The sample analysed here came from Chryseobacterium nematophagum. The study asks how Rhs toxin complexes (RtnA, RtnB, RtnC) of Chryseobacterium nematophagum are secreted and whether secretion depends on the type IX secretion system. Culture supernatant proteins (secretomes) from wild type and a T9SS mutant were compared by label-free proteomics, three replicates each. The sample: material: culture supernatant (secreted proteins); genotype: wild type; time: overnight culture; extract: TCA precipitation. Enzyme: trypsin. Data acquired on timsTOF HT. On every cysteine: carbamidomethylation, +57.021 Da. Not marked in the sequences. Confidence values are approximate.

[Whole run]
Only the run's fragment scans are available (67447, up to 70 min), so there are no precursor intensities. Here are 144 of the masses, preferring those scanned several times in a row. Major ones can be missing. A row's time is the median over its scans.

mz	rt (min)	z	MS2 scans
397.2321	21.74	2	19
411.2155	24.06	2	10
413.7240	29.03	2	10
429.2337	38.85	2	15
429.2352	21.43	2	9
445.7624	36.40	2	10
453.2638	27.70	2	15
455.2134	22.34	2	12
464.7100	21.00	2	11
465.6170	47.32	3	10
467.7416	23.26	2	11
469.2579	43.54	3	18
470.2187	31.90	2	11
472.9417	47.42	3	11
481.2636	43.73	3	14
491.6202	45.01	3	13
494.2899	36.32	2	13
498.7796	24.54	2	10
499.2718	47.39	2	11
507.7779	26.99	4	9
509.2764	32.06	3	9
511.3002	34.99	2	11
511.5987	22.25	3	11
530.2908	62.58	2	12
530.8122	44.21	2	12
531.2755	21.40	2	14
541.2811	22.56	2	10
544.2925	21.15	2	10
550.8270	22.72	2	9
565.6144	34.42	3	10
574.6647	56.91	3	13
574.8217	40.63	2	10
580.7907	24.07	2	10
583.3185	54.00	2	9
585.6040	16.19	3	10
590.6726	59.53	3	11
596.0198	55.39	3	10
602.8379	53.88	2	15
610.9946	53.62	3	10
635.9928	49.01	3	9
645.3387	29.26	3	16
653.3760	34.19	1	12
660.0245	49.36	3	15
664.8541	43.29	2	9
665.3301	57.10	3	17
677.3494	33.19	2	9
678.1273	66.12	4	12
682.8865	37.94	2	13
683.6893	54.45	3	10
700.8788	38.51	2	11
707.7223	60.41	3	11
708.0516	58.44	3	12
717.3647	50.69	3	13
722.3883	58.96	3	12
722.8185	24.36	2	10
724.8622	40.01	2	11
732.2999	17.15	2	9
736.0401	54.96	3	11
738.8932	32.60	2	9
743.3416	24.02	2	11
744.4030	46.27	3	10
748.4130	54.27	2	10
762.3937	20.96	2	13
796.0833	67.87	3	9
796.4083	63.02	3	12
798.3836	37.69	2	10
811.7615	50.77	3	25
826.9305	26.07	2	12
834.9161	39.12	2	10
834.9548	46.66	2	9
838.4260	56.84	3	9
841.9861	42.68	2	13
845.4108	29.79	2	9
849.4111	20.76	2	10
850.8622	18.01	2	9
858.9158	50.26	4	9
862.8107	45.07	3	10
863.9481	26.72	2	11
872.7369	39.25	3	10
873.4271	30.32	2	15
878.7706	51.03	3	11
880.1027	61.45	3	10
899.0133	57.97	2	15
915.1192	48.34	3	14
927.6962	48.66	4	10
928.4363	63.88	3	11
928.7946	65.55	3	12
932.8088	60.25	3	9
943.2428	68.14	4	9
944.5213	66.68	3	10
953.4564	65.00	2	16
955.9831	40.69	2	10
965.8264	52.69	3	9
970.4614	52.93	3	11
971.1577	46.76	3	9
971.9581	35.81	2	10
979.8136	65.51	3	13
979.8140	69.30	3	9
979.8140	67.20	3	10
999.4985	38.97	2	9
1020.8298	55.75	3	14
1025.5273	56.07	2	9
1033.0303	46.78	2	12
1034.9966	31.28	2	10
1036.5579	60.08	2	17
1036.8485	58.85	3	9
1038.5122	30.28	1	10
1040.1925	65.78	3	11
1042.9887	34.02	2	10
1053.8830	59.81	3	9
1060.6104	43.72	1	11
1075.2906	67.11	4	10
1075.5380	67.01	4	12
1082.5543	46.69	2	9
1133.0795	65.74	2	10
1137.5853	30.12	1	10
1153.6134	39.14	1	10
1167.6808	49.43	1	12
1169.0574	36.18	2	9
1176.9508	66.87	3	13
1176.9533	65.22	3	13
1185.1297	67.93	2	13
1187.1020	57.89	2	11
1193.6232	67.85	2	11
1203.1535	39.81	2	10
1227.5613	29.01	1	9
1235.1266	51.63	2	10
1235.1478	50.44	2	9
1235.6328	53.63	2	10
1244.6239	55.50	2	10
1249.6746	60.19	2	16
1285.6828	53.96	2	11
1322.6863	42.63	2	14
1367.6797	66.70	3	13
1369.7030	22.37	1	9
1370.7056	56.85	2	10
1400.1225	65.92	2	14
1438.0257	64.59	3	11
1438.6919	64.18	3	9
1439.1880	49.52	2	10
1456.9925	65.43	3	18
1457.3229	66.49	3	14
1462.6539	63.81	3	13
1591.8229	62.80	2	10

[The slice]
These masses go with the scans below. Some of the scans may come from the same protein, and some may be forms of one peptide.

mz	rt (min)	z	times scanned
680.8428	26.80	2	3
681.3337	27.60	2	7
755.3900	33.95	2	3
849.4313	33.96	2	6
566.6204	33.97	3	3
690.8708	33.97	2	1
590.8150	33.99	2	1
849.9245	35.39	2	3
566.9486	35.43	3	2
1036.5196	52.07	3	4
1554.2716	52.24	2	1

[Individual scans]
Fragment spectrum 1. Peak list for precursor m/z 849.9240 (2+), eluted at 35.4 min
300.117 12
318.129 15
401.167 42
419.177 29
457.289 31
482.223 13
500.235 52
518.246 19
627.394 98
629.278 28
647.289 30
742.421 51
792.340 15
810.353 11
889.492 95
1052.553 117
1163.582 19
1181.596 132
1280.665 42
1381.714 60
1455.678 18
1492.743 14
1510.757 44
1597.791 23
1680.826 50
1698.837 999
Proposed peptides:
1) TSETVQ(deam)YFDGLGRPK: 99%
Matched peaks: [(300.117, "b3-H2O"), (318.129, "b3"), (401.167, "b4-H2O"), (419.177, "b4"), (457.289, "y4"), (500.235, "b5-H2O"), (518.246, "b5"), (627.394, "y6"), (629.278, "b6-H2O"), (647.289, "b6"), (742.421, "y7"), (792.340, "b7-H2O"), (810.353, "b7"), (889.492, "y8"), (1052.553, "y9"), (1163.582, "y10-H2O"), (1181.596, "y10"), (1280.665, "y11"), (1381.714, "y12"), (1455.678, "b13"), (1492.743, "y13-H2O"), (1510.757, "y13"), (1597.791, "y14"), (1698.837, "precursor")]

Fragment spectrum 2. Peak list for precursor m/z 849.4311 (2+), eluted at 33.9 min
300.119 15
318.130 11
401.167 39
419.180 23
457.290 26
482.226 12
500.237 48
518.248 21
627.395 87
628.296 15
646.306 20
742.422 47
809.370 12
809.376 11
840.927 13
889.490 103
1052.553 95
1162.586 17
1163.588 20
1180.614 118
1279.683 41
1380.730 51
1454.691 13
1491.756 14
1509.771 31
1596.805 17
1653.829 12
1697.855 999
Compared with scan 1, this peptide measures about 0.99 Da lighter. Recurring here: that scan's b3, b4, b5, y4, y6, y7, y8 and y9. Shifted by that mass: scan 1's b6 to 646.306, b7 to 809.370, b13 to 1454.691, y10 to 1180.614, y11 to 1279.683.
Proposed peptides:
1) TSETVQYFDGLGRPK: 99%
Matched peaks: [(300.119, "b3-H2O"), (318.130, "b3"), (401.167, "b4-H2O"), (419.180, "b4"), (457.290, "y4"), (500.237, "b5-H2O"), (518.248, "b5"), (627.395, "y6"), (628.296, "b6-H2O"), (646.306, "b6"), (742.422, "y7"), (809.370, "b7"), (889.490, "y8"), (1052.553, "y9"), (1163.588, "y10-NH3"), (1180.614, "y10"), (1279.683, "y11"), (1380.730, "y12"), (1454.691, "b13"), (1491.756, "y13-H2O"), (1509.771, "y13"), (1596.805, "y14"), (1697.855, "precursor")]

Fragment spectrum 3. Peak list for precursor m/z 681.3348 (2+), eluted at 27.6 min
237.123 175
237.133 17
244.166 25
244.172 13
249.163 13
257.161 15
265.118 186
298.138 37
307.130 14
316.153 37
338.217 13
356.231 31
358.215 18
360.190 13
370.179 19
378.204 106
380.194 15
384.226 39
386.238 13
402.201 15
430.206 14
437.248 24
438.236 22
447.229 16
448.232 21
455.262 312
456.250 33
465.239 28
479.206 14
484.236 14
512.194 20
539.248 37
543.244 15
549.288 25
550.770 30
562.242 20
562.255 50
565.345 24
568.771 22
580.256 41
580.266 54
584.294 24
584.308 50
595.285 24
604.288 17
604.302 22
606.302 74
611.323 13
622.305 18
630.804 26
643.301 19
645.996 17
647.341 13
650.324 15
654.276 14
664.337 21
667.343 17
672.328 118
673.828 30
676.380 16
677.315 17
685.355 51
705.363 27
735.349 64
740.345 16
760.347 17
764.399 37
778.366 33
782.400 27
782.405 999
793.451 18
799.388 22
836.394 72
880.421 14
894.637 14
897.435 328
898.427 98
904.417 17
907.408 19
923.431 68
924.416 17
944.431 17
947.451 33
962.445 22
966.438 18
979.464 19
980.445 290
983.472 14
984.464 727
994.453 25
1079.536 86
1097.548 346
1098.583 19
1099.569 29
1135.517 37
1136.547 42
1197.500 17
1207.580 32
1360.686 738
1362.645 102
Proposed peptides:
1) TYLSDPTQ(deam)PNPK: 99%
Matched peaks: [(237.123, "a2"), (244.166, "y2"), (265.118, "b2"), (316.153, "LSD internal"), (358.215, "y3"), (360.190, "b3-H2O"), (378.204, "b3"), (438.236, "y4-NH3"), (447.229, "b4-H2O"), (455.262, "y4"), (465.239, "b4"), (539.248, "PTQ(deam)PN internal"), (549.288, "y10^2+"), (562.255, "b5-H2O"), (580.266, "b5"), (584.308, "y5"), (622.305, "y11-NH3^2+"), (630.804, "y11^2+"), (667.343, "y6-H2O"), (672.328, "precursor-H2O^2+"), (677.315, "b6"), (685.355, "y6"), (760.347, "b7-H2O"), (764.399, "y7-H2O"), (778.366, "b7"), (782.405, "y7"), (880.421, "y8-NH3"), (897.435, "y8"), (907.408, "b8"), (966.438, "y9-H2O"), (984.464, "y9"), (1079.536, "y10-H2O"), (1097.548, "y10")]

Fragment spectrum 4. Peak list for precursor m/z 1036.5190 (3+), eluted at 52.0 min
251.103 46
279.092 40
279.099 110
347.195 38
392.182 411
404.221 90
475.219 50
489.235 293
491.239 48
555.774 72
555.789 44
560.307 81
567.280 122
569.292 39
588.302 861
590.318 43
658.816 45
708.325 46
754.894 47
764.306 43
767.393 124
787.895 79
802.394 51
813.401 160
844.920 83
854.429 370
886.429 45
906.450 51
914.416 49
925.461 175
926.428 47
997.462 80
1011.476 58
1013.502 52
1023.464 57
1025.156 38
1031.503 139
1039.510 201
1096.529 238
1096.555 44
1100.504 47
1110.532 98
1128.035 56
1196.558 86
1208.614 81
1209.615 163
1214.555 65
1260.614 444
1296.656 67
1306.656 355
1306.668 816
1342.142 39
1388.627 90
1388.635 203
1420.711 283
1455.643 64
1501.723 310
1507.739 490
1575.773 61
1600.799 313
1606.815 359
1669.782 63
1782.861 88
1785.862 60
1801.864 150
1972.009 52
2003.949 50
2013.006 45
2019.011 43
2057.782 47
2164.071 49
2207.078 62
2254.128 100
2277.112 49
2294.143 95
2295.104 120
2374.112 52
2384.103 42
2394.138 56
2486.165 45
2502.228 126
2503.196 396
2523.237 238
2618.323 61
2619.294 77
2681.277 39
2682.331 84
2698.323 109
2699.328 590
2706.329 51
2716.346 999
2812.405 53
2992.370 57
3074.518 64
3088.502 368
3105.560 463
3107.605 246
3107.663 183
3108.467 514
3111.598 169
Proposed peptides:
1) DYLPVPQSSTGNGAIVSNPLGNASSIYGAEK at M+1: 90%
Matched peaks: [(251.103, "a2"), (279.099, "b2"), (347.195, "y3"), (392.182, "b3"), (404.221, "y4"), (489.235, "b4"), (560.307, "a5"), (567.280, "y5"), (588.302, "b5"), (767.393, "y7"), (813.401, "b7"), (854.429, "y8"), (925.461, "y9"), (1039.510, "y10"), (1096.529, "y11"), (1209.615, "y12"), (1306.668, "y13"), (1420.711, "y14"), (1507.739, "y15"), (1606.815, "y16"), (1669.782, "b17-NH3"), (1782.861, "b18-H2O"), (2019.011, "y21"), (2164.071, "b22-H2O"), (2207.078, "y23"), (2277.112, "y24-NH3"), (2294.143, "y24"), (2502.228, "y26-NH3"), (2523.237, "b26-NH3"), (2618.323, "y27"), (2698.323, "y28-NH3"), (2699.328, "y28-NH3 iso1")]

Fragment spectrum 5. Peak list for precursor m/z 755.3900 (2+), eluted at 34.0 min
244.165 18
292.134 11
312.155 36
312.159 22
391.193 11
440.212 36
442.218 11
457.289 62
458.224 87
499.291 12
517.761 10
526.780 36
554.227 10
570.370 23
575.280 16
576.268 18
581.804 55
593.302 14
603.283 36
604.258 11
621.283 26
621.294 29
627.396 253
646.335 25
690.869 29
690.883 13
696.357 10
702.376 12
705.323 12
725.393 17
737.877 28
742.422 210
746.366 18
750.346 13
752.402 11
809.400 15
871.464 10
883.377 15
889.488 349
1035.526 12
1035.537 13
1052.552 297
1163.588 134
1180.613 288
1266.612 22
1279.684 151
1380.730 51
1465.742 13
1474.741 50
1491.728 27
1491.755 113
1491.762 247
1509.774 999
Compared with scan 2, this peptide measures about 188.08 Da lighter. The peaks in common include that scan's y4, y6, y7, y8, y9, y10, y11 and y12. Shifted by that mass: scan 2's b6 to 458.224 (b4 here), b7 to 621.283 (b5 here), b13 to 1266.612 (b11 here).
Proposed peptides:
1) ETVQYFDGLGRPK: 99%
Matched peaks: [(244.165, "y2"), (312.155, "b3-H2O"), (440.212, "b4-H2O"), (457.289, "y4"), (458.224, "b4"), (526.780, "y9^2+"), (554.227, "QYFD internal"), (570.370, "y5"), (581.804, "y10-H2O^2+"), (603.283, "b5-H2O"), (604.258, "b5-NH3"), (621.283, "b5"), (627.396, "y6"), (690.869, "y12^2+"), (725.393, "y7-NH3"), (742.422, "y7"), (750.346, "b6-H2O"), (883.377, "b7"), (889.488, "y8"), (1035.526, "y9-NH3"), (1052.552, "y9"), (1163.588, "y10-NH3"), (1180.613, "y10"), (1266.612, "b11"), (1279.684, "y11"), (1380.730, "y12"), (1509.774, "precursor")]

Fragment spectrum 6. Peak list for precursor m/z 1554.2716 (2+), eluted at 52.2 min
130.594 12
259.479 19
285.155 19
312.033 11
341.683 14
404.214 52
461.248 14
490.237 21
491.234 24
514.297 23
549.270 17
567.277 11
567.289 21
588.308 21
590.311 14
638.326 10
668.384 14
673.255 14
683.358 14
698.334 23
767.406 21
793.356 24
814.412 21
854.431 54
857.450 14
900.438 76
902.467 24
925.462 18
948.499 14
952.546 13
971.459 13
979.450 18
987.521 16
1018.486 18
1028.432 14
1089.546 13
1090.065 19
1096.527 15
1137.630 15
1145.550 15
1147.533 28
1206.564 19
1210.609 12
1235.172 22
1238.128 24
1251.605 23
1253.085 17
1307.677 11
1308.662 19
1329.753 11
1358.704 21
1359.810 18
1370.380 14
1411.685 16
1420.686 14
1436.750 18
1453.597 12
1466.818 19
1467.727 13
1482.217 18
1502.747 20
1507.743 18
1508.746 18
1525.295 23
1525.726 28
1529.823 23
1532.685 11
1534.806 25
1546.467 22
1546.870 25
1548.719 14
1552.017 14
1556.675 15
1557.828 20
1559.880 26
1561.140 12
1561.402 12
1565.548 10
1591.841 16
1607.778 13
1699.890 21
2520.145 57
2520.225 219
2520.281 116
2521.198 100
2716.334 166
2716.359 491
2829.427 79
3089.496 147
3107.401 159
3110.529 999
Proposed peptides:
1) DYLPVPQSSTGNGAIVSNPLGNASSIYGAEK at M+1: 90%
Matched peaks: [(404.214, "y4"), (549.270, "y5-H2O"), (567.277, "y5"), (588.308, "b5"), (854.431, "y8"), (900.438, "b8"), (925.462, "y9"), (1096.527, "y11"), (1145.550, "b11"), (1251.605, "y26-NH3^2+"), (1420.686, "y14"), (1507.743, "y15"), (1508.746, "y15 iso1")]

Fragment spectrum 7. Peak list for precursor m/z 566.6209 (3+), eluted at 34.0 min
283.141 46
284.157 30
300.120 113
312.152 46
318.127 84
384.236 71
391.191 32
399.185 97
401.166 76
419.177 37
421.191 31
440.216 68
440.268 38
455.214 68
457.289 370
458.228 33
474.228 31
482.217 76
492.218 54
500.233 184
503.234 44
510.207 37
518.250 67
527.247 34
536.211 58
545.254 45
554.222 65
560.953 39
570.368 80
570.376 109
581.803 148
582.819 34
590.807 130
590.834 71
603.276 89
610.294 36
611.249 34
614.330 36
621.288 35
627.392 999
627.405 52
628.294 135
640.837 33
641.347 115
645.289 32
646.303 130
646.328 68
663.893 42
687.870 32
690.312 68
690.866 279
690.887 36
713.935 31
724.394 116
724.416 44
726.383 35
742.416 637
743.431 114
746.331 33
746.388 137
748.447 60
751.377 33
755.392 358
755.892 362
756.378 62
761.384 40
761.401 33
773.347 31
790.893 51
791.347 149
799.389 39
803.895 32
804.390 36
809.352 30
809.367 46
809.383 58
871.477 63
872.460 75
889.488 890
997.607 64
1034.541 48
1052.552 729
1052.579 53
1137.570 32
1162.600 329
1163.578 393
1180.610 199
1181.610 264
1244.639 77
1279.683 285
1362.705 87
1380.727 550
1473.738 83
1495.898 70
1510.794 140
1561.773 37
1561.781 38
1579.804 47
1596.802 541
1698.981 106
Same neutral mass as scan 2, in a different charge state and at about the same time. Recurring here: scan 2's y6, y7, y8, y9, y10, y11, y12 and y14.
Proposed peptides:
1) TSETVQYFDGLGRPK: 99%
Matched peaks: [(300.120, "b3-H2O"), (318.127, "b3"), (384.236, "GLGR internal"), (401.166, "b4-H2O"), (419.177, "b4"), (457.289, "y4"), (458.228, "ETVQ internal"), (500.233, "b5-H2O"), (518.250, "b5"), (554.222, "QYFD internal"), (570.376, "y5"), (581.803, "y10-H2O^2+"), (590.807, "y10^2+"), (627.392, "y6"), (628.294, "b6-H2O"), (646.303, "b6"), (690.866, "y12^2+"), (724.416, "y7-H2O"), (742.416, "y7"), (746.388, "y13-H2O^2+"), (755.392, "y13^2+"), (755.892, "y13^2+ iso1"), (809.367, "b7"), (871.477, "y8-H2O"), (872.460, "y8-NH3"), (889.488, "y8"), (1034.541, "y9-H2O"), (1052.552, "y9"), (1162.600, "y10-H2O"), (1163.578, "y10-NH3"), (1180.610, "y10"), (1181.610, "y10 iso1"), (1279.683, "y11"), (1362.705, "y12-H2O"), (1380.727, "y12"), (1596.802, "y14")]

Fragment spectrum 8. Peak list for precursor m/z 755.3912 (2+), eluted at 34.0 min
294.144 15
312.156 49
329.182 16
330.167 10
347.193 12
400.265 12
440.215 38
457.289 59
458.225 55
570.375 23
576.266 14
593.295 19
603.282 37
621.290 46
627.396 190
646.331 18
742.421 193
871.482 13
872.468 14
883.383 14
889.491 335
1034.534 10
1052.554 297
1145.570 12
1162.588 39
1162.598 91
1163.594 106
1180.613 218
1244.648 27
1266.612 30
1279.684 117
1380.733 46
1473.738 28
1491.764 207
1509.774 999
The same precursor as scan 5 and at about the same time. The peaks in common include scan 5's y5, y6, y7, y8, y9, y10, y11 and y12.
Proposed peptides:
1) ETVQYFDGLGRPK: 99%
Matched peaks: [(312.156, "b3-H2O"), (329.182, "TVQ internal"), (330.167, "b3"), (400.265, "y3"), (440.215, "b4-H2O"), (457.289, "y4"), (458.225, "b4"), (570.375, "y5"), (593.295, "a5"), (603.282, "b5-H2O"), (621.290, "b5"), (627.396, "y6"), (742.421, "y7"), (871.482, "y8-H2O"), (872.468, "y8-NH3"), (883.383, "b7"), (889.491, "y8"), (1034.534, "y9-H2O"), (1052.554, "y9"), (1162.598, "y10-H2O"), (1163.594, "y10-NH3"), (1180.613, "y10"), (1266.612, "b11"), (1279.684, "y11"), (1380.733, "y12"), (1509.774, "precursor")]

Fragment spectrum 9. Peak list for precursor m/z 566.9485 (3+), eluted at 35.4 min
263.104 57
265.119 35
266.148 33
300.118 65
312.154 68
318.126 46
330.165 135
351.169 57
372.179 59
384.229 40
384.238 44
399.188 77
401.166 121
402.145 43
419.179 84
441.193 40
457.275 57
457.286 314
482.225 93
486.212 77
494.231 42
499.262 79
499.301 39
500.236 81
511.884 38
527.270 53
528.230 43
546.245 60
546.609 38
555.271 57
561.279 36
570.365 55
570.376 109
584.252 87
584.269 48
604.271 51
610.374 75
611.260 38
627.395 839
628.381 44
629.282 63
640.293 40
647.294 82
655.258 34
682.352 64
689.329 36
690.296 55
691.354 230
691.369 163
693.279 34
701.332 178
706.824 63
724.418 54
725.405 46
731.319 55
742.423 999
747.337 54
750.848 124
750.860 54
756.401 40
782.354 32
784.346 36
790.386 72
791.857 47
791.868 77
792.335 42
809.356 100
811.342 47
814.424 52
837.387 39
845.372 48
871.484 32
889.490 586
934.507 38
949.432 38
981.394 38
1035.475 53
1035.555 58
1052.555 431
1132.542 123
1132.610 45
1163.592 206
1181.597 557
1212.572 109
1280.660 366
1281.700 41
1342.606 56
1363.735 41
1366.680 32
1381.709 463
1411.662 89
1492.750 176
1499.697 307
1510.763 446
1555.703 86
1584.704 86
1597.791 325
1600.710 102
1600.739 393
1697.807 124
Same neutral mass as scan 1, in a different charge state and at about the same time. Recurring here: scan 1's y7, y8, y9, y10, y11, y12, y13 and y14.
Proposed peptides:
1) TSETVQ(deam)YFDGLGRPK: 99%
Matched peaks: [(263.104, "FD internal"), (300.118, "b3-H2O"), (312.154, "ETV-H2O internal"), (318.126, "b3"), (330.165, "ETV internal"), (384.238, "GLGR internal"), (401.166, "b4-H2O"), (419.179, "b4"), (457.286, "y4"), (500.236, "b5-H2O"), (561.279, "precursor-NH3^3+"), (570.376, "y5"), (610.374, "y6-NH3"), (627.395, "y6"), (629.282, "b6-H2O"), (647.294, "b6"), (682.352, "y12-H2O^2+"), (691.354, "y12^2+"), (724.418, "y7-H2O"), (725.405, "y7-NH3"), (742.423, "y7"), (790.386, "y14-H2O^2+"), (792.335, "b7-H2O"), (871.484, "y8-H2O"), (889.490, "y8"), (1052.555, "y9"), (1163.592, "y10-H2O"), (1181.597, "y10"), (1280.660, "y11"), (1381.709, "y12"), (1492.750, "y13-H2O"), (1510.763, "y13"), (1597.791, "y14")]

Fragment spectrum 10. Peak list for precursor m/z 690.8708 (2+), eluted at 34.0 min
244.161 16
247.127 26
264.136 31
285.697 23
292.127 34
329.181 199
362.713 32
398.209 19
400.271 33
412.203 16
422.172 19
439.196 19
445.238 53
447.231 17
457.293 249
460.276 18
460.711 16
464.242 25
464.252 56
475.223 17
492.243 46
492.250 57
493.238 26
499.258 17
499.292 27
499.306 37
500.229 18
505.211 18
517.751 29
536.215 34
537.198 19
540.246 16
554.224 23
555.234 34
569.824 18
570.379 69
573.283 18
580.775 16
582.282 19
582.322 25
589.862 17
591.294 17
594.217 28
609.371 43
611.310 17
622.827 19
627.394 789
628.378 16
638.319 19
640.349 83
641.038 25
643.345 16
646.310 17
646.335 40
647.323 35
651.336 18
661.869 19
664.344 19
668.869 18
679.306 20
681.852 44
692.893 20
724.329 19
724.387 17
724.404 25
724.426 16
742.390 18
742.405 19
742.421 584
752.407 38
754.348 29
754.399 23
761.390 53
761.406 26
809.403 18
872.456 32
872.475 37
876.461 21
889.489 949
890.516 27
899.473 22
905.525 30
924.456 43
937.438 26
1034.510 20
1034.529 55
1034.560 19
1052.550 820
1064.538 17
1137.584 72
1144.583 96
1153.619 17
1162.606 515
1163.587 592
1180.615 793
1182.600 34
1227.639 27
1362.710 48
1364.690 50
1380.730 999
Compared with scan 5, this peptide measures about 129.04 Da lighter. Shared peaks include scan 5's y2, y4, y5, y6, y7, y8, y9 and y10. Moved by the same mass: that scan's b4 to 329.181 (b3 here), b5 to 492.243 (b4 here), b7 to 754.348 (b6 here), b11 to 1137.584 (b10 here).
Proposed peptides:
1) TVQYFDGLGRPK: 99%
Matched peaks: [(244.161, "y2"), (264.136, "QY-CO internal"), (292.127, "QY internal"), (329.181, "b3"), (362.713, "y7-H2O^2+"), (400.271, "y3"), (439.196, "QYF internal"), (457.293, "y4"), (464.252, "a4"), (475.223, "b4-NH3"), (492.243, "b4"), (554.224, "QYFD internal"), (570.379, "y5"), (627.394, "y6"), (640.349, "y11^2+"), (681.852, "precursor-H2O^2+"), (724.404, "y7-H2O"), (742.421, "y7"), (754.348, "b6"), (872.456, "y8-NH3"), (889.489, "y8"), (924.456, "b8"), (1034.529, "y9-H2O"), (1052.550, "y9"), (1137.584, "b10"), (1162.606, "y10-H2O"), (1163.587, "y10-NH3"), (1180.615, "y10"), (1380.730, "precursor")]

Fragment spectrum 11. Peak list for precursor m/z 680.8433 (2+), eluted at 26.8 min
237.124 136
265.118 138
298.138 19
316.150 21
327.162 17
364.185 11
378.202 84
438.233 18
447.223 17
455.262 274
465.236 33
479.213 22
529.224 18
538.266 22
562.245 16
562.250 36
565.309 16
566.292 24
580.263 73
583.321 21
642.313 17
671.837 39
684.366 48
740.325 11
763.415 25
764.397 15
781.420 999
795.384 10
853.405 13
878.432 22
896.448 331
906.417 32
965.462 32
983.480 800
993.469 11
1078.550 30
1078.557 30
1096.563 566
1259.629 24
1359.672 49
Compared with scan 3, this peptide measures about 0.98 Da lighter. Shared peaks include scan 3's b2, b3, b4, b5 and y4. Shifted by that mass: that scan's b8 to 906.417, y5 to 583.321, y6 to 684.366, y7 to 781.420, y8 to 896.448.
Proposed peptides:
1) TYLSDPTQPNPK: 99%
Matched peaks: [(237.124, "a2"), (265.118, "b2"), (298.138, "LSD-H2O internal"), (316.150, "LSD internal"), (364.185, "YLS internal"), (378.202, "b3"), (438.233, "y4-NH3"), (447.223, "b4-H2O"), (455.262, "y4"), (465.236, "b4"), (479.213, "YLSD internal"), (538.266, "PTQPN internal"), (562.250, "b5-H2O"), (566.292, "y5-NH3"), (580.263, "b5"), (583.321, "y5"), (671.837, "precursor-H2O^2+"), (684.366, "y6"), (763.415, "y7-H2O"), (764.397, "y7-NH3"), (781.420, "y7"), (878.432, "y8-H2O"), (896.448, "y8"), (906.417, "b8"), (965.462, "y9-H2O"), (983.480, "y9"), (1078.550, "y10-H2O"), (1096.563, "y10"), (1259.629, "y11")]

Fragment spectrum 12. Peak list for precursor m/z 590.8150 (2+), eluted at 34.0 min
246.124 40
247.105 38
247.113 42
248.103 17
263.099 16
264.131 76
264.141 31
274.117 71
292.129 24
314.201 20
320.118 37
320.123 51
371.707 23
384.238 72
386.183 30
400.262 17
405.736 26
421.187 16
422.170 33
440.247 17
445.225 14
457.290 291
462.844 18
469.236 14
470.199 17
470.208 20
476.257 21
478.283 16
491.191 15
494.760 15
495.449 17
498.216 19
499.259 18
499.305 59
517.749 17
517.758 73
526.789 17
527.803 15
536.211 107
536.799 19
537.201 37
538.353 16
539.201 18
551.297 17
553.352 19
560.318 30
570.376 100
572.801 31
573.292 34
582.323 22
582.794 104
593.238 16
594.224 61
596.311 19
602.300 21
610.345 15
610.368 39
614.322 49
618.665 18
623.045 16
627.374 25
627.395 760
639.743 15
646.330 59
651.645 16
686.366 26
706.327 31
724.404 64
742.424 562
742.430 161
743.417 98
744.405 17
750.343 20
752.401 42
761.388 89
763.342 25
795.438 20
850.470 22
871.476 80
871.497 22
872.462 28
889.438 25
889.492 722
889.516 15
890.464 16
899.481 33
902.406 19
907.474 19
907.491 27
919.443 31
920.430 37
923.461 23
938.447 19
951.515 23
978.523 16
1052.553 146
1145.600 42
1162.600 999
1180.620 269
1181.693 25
Relative to scan 10, the neutral mass is about 200.11 Da lighter. Recurring here: that scan's y3, y4, y5, y6, y7, y8 and y9. Moved by the same mass: that scan's b4 to 292.129 (b2 here).
Proposed peptides:
1) QYFDGLGRPK: 99%
Matched peaks: [(264.131, "a2"), (274.117, "b2-H2O"), (292.129, "b2"), (314.201, "y6^2+"), (320.123, "FDG internal"), (384.238, "GLGR internal"), (400.262, "y3"), (421.187, "b3-H2O"), (422.170, "b3-NH3"), (457.290, "y4"), (469.236, "b8^2+"), (517.758, "b9^2+"), (526.789, "y9^2+"), (536.211, "b4-H2O"), (537.201, "b4-NH3"), (553.352, "y5-NH3"), (570.376, "y5"), (593.238, "b5-H2O"), (594.224, "b5-NH3"), (610.368, "y6-NH3"), (627.395, "y6"), (706.327, "b6-H2O"), (724.404, "y7-H2O"), (742.424, "y7"), (763.342, "b7-H2O"), (871.476, "y8-H2O"), (872.462, "y8-NH3"), (889.492, "y8"), (919.443, "b8-H2O"), (920.430, "b8-NH3"), (1052.553, "y9"), (1180.620, "precursor")]

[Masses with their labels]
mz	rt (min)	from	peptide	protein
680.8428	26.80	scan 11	TYLSDPTQPNPK	RHS repeat-associated core domain-containing protein (A0A3M7L9P9)
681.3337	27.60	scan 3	TYLSDPTQ(deam)PNPK	RHS repeat-associated core domain-containing protein (A0A3M7L9P9)
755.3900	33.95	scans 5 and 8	ETVQYFDGLGRPK	RHS repeat-associated core domain-containing protein (A0A3M7L9P9)
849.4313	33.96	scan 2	TSETVQYFDGLGRPK	RHS repeat-associated core domain-containing protein (A0A3M7L9P9)
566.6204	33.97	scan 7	TSETVQYFDGLGRPK	RHS repeat-associated core domain-containing protein (A0A3M7L9P9)
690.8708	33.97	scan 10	TVQYFDGLGRPK	RHS repeat-associated core domain-containing protein (A0A3M7L9P9)
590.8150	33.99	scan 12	QYFDGLGRPK	RHS repeat-associated core domain-containing protein (A0A3M7L9P9)
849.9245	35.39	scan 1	TSETVQ(deam)YFDGLGRPK	RHS repeat-associated core domain-containing protein (A0A3M7L9P9)
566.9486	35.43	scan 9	TSETVQ(deam)YFDGLGRPK	RHS repeat-associated core domain-containing protein (A0A3M7L9P9)
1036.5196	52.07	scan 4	DYLPVPQSSTGNGAIVSNPLGNASSIYGAEK at M+1	RHS repeat-associated core domain-containing protein (A0A3M7L9P9)
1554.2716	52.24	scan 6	DYLPVPQSSTGNGAIVSNPLGNASSIYGAEK at M+1	RHS repeat-associated core domain-containing protein (A0A3M7L9P9)

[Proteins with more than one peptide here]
- Scans 1, 2, 3, 4, 5, 6, 7, 8, 9, 10, 11 and 12: 6 peptides of RHS repeat-associated core domain-containing protein (D1632_15395, A0A3M7L9P9). These scans cover residues 35-61 and 90-120 of its 1097 residues.